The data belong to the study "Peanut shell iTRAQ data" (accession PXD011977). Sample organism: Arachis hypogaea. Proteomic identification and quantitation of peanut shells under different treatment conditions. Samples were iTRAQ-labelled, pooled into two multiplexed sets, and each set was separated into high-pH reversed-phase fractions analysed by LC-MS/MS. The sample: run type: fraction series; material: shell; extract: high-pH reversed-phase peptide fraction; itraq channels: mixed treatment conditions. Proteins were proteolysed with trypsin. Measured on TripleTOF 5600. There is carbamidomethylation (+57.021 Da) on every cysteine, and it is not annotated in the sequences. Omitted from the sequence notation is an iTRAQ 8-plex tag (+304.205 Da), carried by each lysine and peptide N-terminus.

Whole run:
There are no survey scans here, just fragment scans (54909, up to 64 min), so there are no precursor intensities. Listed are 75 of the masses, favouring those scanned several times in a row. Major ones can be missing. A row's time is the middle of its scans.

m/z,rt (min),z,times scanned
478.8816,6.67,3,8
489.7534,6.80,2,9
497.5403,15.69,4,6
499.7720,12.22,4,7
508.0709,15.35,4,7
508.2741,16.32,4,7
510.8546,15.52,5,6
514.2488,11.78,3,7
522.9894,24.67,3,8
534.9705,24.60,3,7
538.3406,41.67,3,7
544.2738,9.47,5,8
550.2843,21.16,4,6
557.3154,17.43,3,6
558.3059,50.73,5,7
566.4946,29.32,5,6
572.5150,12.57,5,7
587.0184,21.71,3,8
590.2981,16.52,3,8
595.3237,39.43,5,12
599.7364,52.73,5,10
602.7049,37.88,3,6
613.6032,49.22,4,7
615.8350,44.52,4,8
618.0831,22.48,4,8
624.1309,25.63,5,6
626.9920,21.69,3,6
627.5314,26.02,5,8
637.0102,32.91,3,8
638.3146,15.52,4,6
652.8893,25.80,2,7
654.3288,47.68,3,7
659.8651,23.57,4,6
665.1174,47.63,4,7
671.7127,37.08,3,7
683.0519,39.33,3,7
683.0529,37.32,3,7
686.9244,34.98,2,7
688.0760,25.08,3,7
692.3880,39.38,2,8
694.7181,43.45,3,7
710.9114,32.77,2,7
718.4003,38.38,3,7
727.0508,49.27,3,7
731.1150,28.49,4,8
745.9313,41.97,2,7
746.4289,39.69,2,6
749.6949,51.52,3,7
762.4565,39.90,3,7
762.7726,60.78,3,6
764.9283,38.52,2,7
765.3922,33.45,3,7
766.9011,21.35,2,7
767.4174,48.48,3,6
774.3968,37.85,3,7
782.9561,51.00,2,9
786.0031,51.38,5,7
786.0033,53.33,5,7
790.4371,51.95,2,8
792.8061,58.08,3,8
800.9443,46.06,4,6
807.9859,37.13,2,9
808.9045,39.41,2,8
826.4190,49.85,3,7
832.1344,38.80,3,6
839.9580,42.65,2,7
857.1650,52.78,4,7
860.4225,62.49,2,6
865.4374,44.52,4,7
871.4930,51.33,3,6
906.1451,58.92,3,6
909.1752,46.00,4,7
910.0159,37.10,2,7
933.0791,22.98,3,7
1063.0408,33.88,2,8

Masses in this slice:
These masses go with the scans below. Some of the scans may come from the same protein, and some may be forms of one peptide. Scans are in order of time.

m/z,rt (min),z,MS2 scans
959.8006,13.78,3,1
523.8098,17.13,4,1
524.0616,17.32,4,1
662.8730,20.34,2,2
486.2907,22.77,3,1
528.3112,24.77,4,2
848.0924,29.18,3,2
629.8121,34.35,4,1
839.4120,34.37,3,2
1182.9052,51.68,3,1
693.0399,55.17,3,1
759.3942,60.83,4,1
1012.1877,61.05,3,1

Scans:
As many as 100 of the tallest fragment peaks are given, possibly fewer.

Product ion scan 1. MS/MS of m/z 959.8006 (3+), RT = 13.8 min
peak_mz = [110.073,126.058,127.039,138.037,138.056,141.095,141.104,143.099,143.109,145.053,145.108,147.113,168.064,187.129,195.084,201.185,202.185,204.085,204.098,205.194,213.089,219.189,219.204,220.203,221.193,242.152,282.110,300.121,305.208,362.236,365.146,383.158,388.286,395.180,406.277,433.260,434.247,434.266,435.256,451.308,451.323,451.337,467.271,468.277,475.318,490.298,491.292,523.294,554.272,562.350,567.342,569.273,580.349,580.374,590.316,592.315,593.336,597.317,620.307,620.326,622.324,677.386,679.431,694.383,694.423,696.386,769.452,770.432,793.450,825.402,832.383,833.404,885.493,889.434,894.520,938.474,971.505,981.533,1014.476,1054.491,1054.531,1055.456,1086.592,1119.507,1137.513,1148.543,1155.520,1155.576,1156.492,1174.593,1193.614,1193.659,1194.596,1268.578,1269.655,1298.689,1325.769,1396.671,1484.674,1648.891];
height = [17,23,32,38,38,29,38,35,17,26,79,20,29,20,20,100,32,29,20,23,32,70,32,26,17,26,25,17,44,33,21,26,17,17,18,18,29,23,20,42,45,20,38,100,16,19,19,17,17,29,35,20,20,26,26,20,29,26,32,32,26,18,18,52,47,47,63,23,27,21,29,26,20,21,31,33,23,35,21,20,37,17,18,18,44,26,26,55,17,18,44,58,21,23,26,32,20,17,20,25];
Candidate: YVEENDTLQSSNPDSTVNEK
Reliability: fairly high, 90%
Competing matches: none
Protein: Ras GTPase-activating protein-binding protein (Ahy_B01g056636, A0A445AZ83)
Assigned peaks:
468.277: b1
696.386: b3
451.323: y1
1193.614: y8
981.533: y6
567.342: b2
894.520: y5
562.350: y2-18
597.317: y8^2
1054.491: b6
677.386: y3-17
1396.671: b9

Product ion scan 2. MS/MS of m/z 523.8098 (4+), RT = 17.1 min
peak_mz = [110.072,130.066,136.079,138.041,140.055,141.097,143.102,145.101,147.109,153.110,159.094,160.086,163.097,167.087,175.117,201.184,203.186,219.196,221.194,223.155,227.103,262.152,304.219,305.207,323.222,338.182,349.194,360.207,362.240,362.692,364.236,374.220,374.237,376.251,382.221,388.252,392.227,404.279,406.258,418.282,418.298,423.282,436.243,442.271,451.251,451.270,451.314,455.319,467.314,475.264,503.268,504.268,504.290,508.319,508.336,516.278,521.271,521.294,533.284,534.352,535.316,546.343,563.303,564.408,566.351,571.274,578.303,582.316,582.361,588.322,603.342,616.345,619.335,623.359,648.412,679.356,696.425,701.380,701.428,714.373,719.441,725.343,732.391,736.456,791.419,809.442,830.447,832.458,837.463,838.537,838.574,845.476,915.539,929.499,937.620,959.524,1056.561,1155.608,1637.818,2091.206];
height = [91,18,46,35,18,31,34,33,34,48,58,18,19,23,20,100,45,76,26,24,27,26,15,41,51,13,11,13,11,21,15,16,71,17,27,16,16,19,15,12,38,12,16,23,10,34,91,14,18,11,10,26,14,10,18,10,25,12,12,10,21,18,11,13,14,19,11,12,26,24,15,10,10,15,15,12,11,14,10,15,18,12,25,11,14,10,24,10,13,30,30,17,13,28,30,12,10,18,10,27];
Candidate: TKVPEVEIHLYR
Reliability: high, 99%
Competing matches: none
Protein: Uncharacterized protein (Ahy_B09g099268, A0A444XTH0)
Assigned peaks:
110.072: Imm-H
136.079: Imm-Y
451.270: y3
838.574: b2
937.620: b3
929.499: y7
582.361: b5^2
521.271: y8-17^2
588.322: y4
830.447: y6
175.117: y1
1155.608: y9
406.258: b1
338.182: y2
696.425: b7^2
578.303: y9^2
619.335: y10-17^2

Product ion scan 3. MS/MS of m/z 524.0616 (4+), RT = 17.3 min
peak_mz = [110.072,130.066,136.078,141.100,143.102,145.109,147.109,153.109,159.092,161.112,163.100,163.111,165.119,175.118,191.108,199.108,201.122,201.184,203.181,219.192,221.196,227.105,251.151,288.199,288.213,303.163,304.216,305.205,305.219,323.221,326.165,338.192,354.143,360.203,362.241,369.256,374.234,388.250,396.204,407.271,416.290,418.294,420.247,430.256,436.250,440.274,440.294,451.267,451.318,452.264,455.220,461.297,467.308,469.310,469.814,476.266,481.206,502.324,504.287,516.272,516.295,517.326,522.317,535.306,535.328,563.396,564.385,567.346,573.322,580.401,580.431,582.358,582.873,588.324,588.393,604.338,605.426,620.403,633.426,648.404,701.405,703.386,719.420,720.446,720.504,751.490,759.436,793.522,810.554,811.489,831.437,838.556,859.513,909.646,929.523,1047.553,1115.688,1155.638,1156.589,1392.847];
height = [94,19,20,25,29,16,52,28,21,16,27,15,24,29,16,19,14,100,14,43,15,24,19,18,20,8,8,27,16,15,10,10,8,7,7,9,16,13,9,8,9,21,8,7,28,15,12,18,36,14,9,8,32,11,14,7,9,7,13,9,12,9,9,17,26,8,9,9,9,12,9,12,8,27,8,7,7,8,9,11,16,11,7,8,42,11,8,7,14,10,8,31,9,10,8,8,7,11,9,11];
Candidate: TKVPEVEIHLYR isolated at M+1
Reliability: medium, 65%
Competing matches: other, very low, 35%
Protein: Uncharacterized protein (Ahy_B09g099268, A0A444XTH0), if the peptide is right
Assigned peaks:
110.072: Imm-H
838.556: b2
175.118: y1
588.324: y4
136.078: Imm-Y
451.267: y3
701.405: y5
810.554: a2
469.814: b3^2+i
582.358: b5^2
1155.638: y9
469.310: b3^2
909.646: a3
929.523: y7

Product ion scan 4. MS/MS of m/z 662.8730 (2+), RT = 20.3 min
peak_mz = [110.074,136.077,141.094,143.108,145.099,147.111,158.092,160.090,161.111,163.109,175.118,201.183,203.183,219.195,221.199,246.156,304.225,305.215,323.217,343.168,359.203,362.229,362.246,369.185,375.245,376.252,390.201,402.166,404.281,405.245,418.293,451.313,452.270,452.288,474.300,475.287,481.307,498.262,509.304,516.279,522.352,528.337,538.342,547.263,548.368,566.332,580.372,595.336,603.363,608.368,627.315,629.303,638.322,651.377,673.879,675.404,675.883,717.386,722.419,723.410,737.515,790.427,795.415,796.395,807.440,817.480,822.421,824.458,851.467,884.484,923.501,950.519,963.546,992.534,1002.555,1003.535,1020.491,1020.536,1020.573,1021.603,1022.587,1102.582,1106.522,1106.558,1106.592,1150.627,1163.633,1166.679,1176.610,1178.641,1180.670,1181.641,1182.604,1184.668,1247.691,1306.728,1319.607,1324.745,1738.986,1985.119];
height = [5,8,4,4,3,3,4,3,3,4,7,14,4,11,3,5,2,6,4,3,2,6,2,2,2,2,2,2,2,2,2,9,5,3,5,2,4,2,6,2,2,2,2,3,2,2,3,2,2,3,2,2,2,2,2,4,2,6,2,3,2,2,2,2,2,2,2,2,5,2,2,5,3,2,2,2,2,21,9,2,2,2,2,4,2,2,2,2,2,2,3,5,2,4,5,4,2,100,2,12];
Candidate: GFVNEVISR
Reliability: fairly high, 90%
Competing matches: none
Protein: Tropinone reductase (Ahy_B03g063056, A0A444ZW24)
Assigned peaks:
1324.745: precursor
175.118: y1
717.386: y6
509.304: b2
362.229: b1
950.519: b6
474.300: y4
851.467: b5
481.307: a2
158.092: y1-17
580.372: a3
608.368: b3
359.203: y6^2
722.419: b4
1150.627: b8

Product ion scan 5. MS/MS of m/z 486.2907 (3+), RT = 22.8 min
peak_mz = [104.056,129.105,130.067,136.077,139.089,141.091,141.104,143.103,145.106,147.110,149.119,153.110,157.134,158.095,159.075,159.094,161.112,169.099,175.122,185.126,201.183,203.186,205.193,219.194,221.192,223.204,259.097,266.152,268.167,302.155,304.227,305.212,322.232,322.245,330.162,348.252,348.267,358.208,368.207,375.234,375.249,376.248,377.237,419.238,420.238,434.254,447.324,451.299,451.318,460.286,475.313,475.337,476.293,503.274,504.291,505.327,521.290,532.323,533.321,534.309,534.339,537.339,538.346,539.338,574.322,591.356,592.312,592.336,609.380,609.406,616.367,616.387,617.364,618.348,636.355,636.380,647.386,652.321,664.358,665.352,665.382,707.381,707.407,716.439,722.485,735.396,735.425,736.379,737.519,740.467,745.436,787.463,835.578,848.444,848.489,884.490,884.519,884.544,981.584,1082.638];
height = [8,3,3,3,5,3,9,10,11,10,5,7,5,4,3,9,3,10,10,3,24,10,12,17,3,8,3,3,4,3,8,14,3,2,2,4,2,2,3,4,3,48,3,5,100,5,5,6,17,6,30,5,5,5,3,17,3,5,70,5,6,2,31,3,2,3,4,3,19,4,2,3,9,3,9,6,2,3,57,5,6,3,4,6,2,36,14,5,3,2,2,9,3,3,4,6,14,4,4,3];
Candidate: DLMALASK
Reliability: fairly high, 95%
Competing matches: none
Protein: Protein EXORDIUM-like (Ahy_B03g062233, A0A444ZTG2)
Assigned peaks:
420.238: b1
533.321: b2
664.358: b3
735.396: b4
538.346: y2
609.380: y3
451.318: y1
505.327: a2
305.212: cleaved tag
104.056: Imm-M
636.380: a3
157.134: int(AL-28)
848.489: b5
707.407: a4
159.075: int(AS)
185.126: int(AL)
722.485: y4

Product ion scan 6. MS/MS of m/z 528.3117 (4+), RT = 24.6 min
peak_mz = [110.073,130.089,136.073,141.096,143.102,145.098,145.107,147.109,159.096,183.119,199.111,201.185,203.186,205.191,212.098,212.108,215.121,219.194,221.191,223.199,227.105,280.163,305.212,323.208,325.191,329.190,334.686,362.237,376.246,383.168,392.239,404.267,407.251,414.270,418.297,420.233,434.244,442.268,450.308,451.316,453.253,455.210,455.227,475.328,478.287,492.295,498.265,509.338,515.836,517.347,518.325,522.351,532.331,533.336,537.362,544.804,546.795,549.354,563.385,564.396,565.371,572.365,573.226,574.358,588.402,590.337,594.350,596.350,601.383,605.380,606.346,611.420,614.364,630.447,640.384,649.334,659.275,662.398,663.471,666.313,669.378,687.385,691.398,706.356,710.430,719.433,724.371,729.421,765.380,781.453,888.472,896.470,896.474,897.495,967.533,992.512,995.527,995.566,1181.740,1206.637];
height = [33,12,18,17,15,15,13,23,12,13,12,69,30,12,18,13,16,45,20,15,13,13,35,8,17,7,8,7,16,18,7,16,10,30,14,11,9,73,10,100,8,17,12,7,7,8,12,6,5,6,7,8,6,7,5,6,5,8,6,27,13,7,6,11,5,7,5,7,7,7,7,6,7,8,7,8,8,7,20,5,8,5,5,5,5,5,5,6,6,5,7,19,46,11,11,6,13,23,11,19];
Candidate: HPEIDVPNLQVIK
Reliability: high, 99%
Competing matches: none
Protein: Plectin/eS10 N-terminal domain-containing protein (Ahy_A05g022447, A0A445D0P5)
Assigned peaks:
451.316: y1
442.268: b1
896.474: b5
305.212: cleaved tag
110.073: Imm-H
414.270: a1
564.396: y2
663.471: y3
1206.637: b8
455.210: int(PEID)
995.527: b6
498.265: b6^2
334.686: b3^2
640.384: a3
546.795: b7^2
781.453: b4

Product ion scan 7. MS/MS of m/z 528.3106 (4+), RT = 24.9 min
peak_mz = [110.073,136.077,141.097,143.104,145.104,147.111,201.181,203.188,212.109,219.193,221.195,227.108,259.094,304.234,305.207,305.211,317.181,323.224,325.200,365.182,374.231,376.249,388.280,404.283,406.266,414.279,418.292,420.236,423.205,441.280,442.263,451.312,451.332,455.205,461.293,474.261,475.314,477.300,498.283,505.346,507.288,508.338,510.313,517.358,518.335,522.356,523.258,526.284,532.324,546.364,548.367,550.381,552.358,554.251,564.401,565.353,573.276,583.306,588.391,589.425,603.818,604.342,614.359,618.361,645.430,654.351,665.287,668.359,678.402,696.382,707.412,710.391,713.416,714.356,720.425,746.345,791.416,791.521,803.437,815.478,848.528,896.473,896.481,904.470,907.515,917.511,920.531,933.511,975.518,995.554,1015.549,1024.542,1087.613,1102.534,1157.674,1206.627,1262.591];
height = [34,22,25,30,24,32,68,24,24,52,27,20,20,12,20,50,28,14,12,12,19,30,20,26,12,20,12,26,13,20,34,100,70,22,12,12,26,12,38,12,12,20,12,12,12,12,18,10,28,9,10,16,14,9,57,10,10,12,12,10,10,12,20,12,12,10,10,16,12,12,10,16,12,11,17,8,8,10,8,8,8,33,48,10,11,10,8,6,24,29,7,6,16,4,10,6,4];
The same precursor as scan 6 and at about the same time. The peaks in common include that scan's b1, b5, b8, y1 and y2.
Candidate: HPEIDVPNLQVIK
Reliability: high, 99%
Competing matches: none
Protein: Plectin/eS10 N-terminal domain-containing protein (Ahy_A05g022447, A0A445D0P5)
Assigned peaks:
451.312: y1
564.401: y2
305.211: cleaved tag
896.481: b5
498.283: b6^2
442.263: b1
110.073: Imm-H
995.554: b6
414.279: a1
668.359: b3
713.416: y10-17^2
603.818: b8^2
791.521: y4
1206.627: b8

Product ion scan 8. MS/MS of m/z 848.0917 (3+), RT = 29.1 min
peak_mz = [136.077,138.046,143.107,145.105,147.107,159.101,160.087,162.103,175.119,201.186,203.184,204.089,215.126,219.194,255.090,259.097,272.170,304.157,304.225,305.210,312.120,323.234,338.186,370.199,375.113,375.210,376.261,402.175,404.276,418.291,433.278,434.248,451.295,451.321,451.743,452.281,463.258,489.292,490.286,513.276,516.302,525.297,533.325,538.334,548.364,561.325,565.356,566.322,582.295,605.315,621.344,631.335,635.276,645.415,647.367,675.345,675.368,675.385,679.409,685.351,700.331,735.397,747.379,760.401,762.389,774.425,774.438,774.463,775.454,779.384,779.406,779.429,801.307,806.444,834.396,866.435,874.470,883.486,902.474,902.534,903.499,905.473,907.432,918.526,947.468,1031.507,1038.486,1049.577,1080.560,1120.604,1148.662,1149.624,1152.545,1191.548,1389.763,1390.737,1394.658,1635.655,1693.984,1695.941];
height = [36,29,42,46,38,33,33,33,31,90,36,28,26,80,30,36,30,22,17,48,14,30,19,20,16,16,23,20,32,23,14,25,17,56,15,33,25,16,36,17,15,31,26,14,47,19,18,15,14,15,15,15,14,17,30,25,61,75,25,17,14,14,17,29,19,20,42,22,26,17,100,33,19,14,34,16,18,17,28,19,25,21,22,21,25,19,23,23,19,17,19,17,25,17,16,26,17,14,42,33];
Candidate: AGGANVQFVIENSGDPTTGTFR
Reliability: high, 99%
Competing matches: none
Protein: RING-type E3 ubiquitin transferase (Ahy_B05g074388, A0A444YYR2)
Assigned peaks:
779.406: y7
675.368: b5
305.210: cleaved tag
774.438: b6
490.286: b3
175.119: y1
1390.737: b11
1152.545: y11
1049.577: b8
1038.486: y10
762.389: y7-17
561.325: b4
1394.658: y13
747.379: y14^2
433.278: b2

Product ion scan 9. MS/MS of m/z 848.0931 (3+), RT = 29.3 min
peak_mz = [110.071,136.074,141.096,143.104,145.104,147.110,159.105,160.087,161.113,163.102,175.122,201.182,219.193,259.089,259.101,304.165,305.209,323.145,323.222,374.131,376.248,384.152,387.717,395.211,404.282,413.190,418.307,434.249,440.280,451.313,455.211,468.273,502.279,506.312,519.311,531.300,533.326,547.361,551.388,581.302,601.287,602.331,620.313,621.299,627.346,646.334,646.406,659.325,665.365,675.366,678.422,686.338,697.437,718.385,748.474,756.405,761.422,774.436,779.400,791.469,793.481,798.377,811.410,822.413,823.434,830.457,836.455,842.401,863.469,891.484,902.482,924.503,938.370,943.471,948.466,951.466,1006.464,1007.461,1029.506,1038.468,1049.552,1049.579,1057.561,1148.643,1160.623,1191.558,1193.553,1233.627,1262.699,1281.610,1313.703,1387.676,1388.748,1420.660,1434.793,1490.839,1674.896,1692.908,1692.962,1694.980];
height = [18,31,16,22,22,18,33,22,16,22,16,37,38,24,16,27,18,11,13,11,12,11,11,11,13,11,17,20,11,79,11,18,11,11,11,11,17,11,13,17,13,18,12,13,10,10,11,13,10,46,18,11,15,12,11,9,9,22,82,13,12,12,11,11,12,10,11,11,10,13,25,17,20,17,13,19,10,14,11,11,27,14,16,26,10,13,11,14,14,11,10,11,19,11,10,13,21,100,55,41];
Same precursor as scan 8 and at about the same time. Shared peaks include scan 8's b5, b6, b8, y1, y7 and y10.
Candidate: AGGANVQFVIENSGDPTTGTFR
Reliability: high, 99%
Competing matches: none
Protein: RING-type E3 ubiquitin transferase (Ahy_B05g074388, A0A444YYR2)
Assigned peaks:
779.400: y7
675.366: b5
1148.643: b9
902.482: b7
774.436: b6
951.466: y9
305.209: cleaved tag
581.302: y5
175.122: y1
1049.579: b8
376.248: b1
1038.468: y10

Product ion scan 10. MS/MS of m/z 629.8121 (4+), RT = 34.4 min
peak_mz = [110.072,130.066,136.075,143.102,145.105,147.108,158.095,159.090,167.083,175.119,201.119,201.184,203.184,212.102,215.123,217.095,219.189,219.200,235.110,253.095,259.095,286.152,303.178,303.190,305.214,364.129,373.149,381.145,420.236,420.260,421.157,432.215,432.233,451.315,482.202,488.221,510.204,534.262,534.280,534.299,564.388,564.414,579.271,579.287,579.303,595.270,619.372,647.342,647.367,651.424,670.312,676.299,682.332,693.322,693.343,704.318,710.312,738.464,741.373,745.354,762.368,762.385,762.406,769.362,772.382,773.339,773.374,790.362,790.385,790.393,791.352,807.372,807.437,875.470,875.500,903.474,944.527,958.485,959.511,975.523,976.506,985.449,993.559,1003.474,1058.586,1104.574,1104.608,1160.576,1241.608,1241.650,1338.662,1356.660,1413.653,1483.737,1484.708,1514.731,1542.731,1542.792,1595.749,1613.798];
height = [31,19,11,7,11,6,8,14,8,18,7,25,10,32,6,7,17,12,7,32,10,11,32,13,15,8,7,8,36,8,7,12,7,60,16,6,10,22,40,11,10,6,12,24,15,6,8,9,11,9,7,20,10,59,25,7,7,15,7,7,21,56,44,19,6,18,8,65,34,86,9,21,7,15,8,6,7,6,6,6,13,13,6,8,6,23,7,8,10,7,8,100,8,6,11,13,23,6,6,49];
Candidate: DNLDITQHDWALPNFEQR
Reliability: high, 99%
Competing matches: none
Protein: ER membrane protein complex subunit 3 (Ahy_A07g033144, A0A445C8C9)
Assigned peaks:
1356.660: b9
693.322: y5
762.385: b4
1613.798: b11
534.280: b2
420.236: b1
790.385: y6
303.178: y2
212.102: int(PN)
110.072: Imm-H
579.287: y4
1542.731: b10
1104.574: b7
762.368: y12-17^2
676.299: y5-17
175.119: y1
773.339: y6-17
875.470: b5
159.090: Imm-W
976.506: b6
432.215: y3
647.367: b3
286.152: y2-17
510.204: int(HDWA)
158.095: y1-17
619.372: a3
1338.662: b9-18
1160.576: y9
373.149: int(DWA)
670.312: b9-17^2
1241.650: b8
745.354: b4-17
772.382: y6-18
903.474: y7
1595.749: b11-18
959.511: b6-17

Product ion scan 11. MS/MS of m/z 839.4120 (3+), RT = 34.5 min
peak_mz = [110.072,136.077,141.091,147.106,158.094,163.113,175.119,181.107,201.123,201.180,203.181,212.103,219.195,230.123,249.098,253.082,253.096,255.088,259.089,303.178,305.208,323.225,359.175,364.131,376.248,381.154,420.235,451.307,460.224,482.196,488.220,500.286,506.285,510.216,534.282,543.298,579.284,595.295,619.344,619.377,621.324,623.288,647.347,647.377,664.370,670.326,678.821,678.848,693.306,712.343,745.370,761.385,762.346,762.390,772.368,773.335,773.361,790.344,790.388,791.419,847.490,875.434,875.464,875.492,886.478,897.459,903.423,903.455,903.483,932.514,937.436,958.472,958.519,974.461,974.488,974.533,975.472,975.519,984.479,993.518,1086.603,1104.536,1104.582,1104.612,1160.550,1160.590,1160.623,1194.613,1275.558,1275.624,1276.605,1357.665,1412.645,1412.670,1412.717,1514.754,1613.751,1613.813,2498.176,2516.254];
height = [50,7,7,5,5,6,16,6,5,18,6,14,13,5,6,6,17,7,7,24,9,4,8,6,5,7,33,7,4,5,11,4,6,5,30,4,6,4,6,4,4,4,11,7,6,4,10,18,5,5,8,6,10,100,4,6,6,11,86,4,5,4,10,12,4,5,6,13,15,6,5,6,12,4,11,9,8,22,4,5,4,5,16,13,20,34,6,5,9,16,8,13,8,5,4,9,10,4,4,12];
The same neutral mass as scan 10, at another charge and at about the same time. Shared peaks include that scan's b7, b11, y1, y2, y4, y6, y7 and y9.
Candidate: DNLDITQHDWALPNFEQR
Reliability: high, 99%
Competing matches: none
Protein: ER membrane protein complex subunit 3 (Ahy_A07g033144, A0A445C8C9)
Assigned peaks:
762.390: b4
790.388: y6
110.072: Imm-H
1160.590: y9
420.235: b1
534.282: b2
303.178: y2
678.848: b9^2
175.119: y1
1104.582: b7
1275.624: y10
212.103: int(PN)
903.455: y7
958.519: b6-18
2516.254: precursor
974.488: y8
875.464: b5
762.346: y12-17^2
745.370: b4-17
647.377: b3
381.154: int(QHD)
579.284: y4
506.285: a2
773.361: y6-17
1412.670: y11
482.196: int(TQHD)
158.094: y1-17
619.377: a3
621.324: b8^2
772.368: y6-18
1613.813: b11
670.326: b9-17^2

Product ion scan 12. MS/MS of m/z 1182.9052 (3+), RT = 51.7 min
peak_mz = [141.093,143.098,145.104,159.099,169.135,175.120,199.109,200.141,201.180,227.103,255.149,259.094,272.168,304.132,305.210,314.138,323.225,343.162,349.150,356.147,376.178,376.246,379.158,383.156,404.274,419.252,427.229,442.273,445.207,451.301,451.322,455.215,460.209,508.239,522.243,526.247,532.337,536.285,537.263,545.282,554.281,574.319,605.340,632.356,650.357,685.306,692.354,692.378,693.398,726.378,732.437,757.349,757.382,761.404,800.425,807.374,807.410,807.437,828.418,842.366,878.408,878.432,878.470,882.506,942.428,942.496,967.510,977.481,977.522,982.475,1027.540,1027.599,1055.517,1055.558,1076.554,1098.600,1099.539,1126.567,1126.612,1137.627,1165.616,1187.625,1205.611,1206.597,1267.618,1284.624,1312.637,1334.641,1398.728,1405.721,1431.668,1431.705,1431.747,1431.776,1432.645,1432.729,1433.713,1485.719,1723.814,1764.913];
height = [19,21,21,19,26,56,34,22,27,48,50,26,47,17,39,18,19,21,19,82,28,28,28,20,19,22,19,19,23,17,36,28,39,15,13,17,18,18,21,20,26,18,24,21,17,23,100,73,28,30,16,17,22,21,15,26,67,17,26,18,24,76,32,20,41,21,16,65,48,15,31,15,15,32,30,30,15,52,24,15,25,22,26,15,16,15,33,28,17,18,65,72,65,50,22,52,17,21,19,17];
Candidate: unassigned

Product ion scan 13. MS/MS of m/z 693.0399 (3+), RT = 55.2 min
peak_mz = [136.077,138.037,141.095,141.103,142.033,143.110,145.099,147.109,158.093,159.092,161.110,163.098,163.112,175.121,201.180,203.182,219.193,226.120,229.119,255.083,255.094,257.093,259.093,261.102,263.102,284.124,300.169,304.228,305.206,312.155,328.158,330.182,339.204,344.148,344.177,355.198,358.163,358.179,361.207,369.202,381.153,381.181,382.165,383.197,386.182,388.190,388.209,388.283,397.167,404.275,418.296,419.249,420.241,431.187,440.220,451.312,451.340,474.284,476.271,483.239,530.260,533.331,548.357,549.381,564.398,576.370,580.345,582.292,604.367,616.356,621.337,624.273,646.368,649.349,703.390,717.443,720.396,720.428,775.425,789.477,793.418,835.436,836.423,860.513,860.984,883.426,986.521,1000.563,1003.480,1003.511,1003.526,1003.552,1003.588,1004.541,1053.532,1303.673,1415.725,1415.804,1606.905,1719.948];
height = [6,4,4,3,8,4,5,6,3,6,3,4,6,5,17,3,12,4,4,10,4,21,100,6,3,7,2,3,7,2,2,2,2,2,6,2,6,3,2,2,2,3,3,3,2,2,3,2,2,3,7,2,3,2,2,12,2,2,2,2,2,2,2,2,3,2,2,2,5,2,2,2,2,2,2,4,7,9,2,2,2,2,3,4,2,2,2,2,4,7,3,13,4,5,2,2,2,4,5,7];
Candidate: VEGNALDPDNSPLK
Reliability: fairly high, 90%
Competing matches: none
Protein: Kinesin motor domain-containing protein (Ahy_A08g038547, A0A445BTR7)
Assigned peaks:
451.312: y1
564.398: y2
1003.526: b7
404.275: b1
775.425: b5
533.331: b2
986.521: b7-17

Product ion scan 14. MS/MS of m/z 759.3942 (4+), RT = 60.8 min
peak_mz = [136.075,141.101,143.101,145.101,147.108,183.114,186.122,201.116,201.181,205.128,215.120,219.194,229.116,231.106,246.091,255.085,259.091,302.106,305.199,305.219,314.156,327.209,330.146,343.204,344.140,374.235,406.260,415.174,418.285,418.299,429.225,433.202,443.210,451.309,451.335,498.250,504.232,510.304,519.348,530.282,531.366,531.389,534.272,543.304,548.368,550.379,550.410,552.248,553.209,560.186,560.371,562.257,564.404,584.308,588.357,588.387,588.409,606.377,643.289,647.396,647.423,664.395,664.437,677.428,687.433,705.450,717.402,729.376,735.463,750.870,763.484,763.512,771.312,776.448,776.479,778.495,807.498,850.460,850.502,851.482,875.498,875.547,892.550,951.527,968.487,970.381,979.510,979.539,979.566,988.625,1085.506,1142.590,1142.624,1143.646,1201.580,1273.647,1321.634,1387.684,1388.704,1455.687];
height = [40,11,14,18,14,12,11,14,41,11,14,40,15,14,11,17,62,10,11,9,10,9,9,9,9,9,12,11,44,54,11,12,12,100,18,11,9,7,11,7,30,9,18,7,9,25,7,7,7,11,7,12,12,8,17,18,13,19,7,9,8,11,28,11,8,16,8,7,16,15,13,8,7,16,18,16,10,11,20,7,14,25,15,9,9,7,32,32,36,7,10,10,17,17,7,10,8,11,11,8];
Candidate: IIGFDEYMNLVLDDAEEVNVK
Reliability: high, 99%
Competing matches: none
Protein: Small nuclear ribonucleoprotein E (Ahy_A02g009121, A0A445AV79)
Assigned peaks:
451.309: y1
418.299: b1
136.075: Imm-Y
979.539: b6
664.437: y3
550.379: y2
850.502: b5
735.463: b4
892.550: y5
875.498: y5-17
588.409: b3
1387.684: b9
1273.647: b8
1142.590: b7
531.389: b2
647.396: y3-17
763.512: y4

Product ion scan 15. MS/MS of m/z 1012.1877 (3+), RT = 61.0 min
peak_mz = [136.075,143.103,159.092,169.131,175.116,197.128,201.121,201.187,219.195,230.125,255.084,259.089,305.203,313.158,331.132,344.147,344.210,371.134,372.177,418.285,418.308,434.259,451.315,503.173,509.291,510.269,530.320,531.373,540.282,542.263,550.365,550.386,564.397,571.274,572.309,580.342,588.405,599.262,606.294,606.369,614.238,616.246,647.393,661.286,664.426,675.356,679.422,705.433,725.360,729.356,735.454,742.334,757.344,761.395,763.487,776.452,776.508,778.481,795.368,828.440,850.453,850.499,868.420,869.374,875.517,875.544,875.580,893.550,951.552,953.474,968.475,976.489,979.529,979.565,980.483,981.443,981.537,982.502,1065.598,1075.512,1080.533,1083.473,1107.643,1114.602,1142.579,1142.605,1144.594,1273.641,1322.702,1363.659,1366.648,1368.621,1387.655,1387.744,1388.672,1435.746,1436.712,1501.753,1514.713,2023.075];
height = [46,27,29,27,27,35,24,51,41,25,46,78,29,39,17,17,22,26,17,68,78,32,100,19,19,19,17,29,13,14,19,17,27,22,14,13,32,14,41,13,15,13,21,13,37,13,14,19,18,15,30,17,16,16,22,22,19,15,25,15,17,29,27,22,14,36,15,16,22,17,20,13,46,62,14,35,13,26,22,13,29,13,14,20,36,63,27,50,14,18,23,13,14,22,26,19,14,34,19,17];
The same neutral mass as scan 14, at another charge and at about the same time. The peaks in common include that scan's b5, b6, b7, b8, b9, y1, y2 and y3.
Candidate: IIGFDEYMNLVLDDAEEVNVK
Reliability: high, 99%
Competing matches: none
Protein: Small nuclear ribonucleoprotein E (Ahy_A02g009121, A0A445AV79)
Assigned peaks:
451.315: y1
1142.605: b7
1273.641: b8
979.529: b6
136.075: Imm-Y
664.426: y3
588.405: b3
735.454: b4
531.373: b2
850.499: b5
763.487: y4
647.393: y3-17
1114.602: a7
1435.746: y10
550.386: y2
1387.655: b9
875.517: y5-17

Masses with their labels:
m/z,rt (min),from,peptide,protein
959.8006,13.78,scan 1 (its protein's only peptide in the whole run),YVEENDTLQSSNPDSTVNEK,Ras GTPase-activating protein-binding protein (A0A445AZ83) (rests on one peptide)
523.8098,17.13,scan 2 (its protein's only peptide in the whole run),TKVPEVEIHLYR,Uncharacterized protein (A0A444XTH0) (rests on one peptide)
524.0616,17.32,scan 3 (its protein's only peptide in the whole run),TKVPEVEIHLYR isolated at M+1 (uncertain),"Uncharacterized protein (A0A444XTH0), if the peptide is right (rests on one peptide)"
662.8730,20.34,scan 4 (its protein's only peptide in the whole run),GFVNEVISR,Tropinone reductase (A0A444ZW24) (rests on one peptide)
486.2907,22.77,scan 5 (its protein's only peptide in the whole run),DLMALASK,Protein EXORDIUM-like (A0A444ZTG2) (rests on one peptide)
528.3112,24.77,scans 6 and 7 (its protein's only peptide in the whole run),HPEIDVPNLQVIK,Plectin/eS10 N-terminal domain-containing protein (A0A445D0P5) (rests on one peptide)
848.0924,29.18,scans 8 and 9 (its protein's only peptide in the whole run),AGGANVQFVIENSGDPTTGTFR,RING-type E3 ubiquitin transferase (A0A444YYR2) (rests on one peptide)
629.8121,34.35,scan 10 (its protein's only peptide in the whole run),DNLDITQHDWALPNFEQR,ER membrane protein complex subunit 3 (A0A445C8C9) (rests on one peptide)
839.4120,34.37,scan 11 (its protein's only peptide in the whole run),DNLDITQHDWALPNFEQR,ER membrane protein complex subunit 3 (A0A445C8C9) (rests on one peptide)
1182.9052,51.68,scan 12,unassigned,-
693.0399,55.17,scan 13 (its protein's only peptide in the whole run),VEGNALDPDNSPLK,Kinesin motor domain-containing protein (A0A445BTR7) (rests on one peptide)
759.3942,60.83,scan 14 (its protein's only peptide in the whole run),IIGFDEYMNLVLDDAEEVNVK,Small nuclear ribonucleoprotein E (A0A445AV79) (rests on one peptide)
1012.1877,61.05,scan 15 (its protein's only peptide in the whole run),IIGFDEYMNLVLDDAEEVNVK,Small nuclear ribonucleoprotein E (A0A445AV79) (rests on one peptide)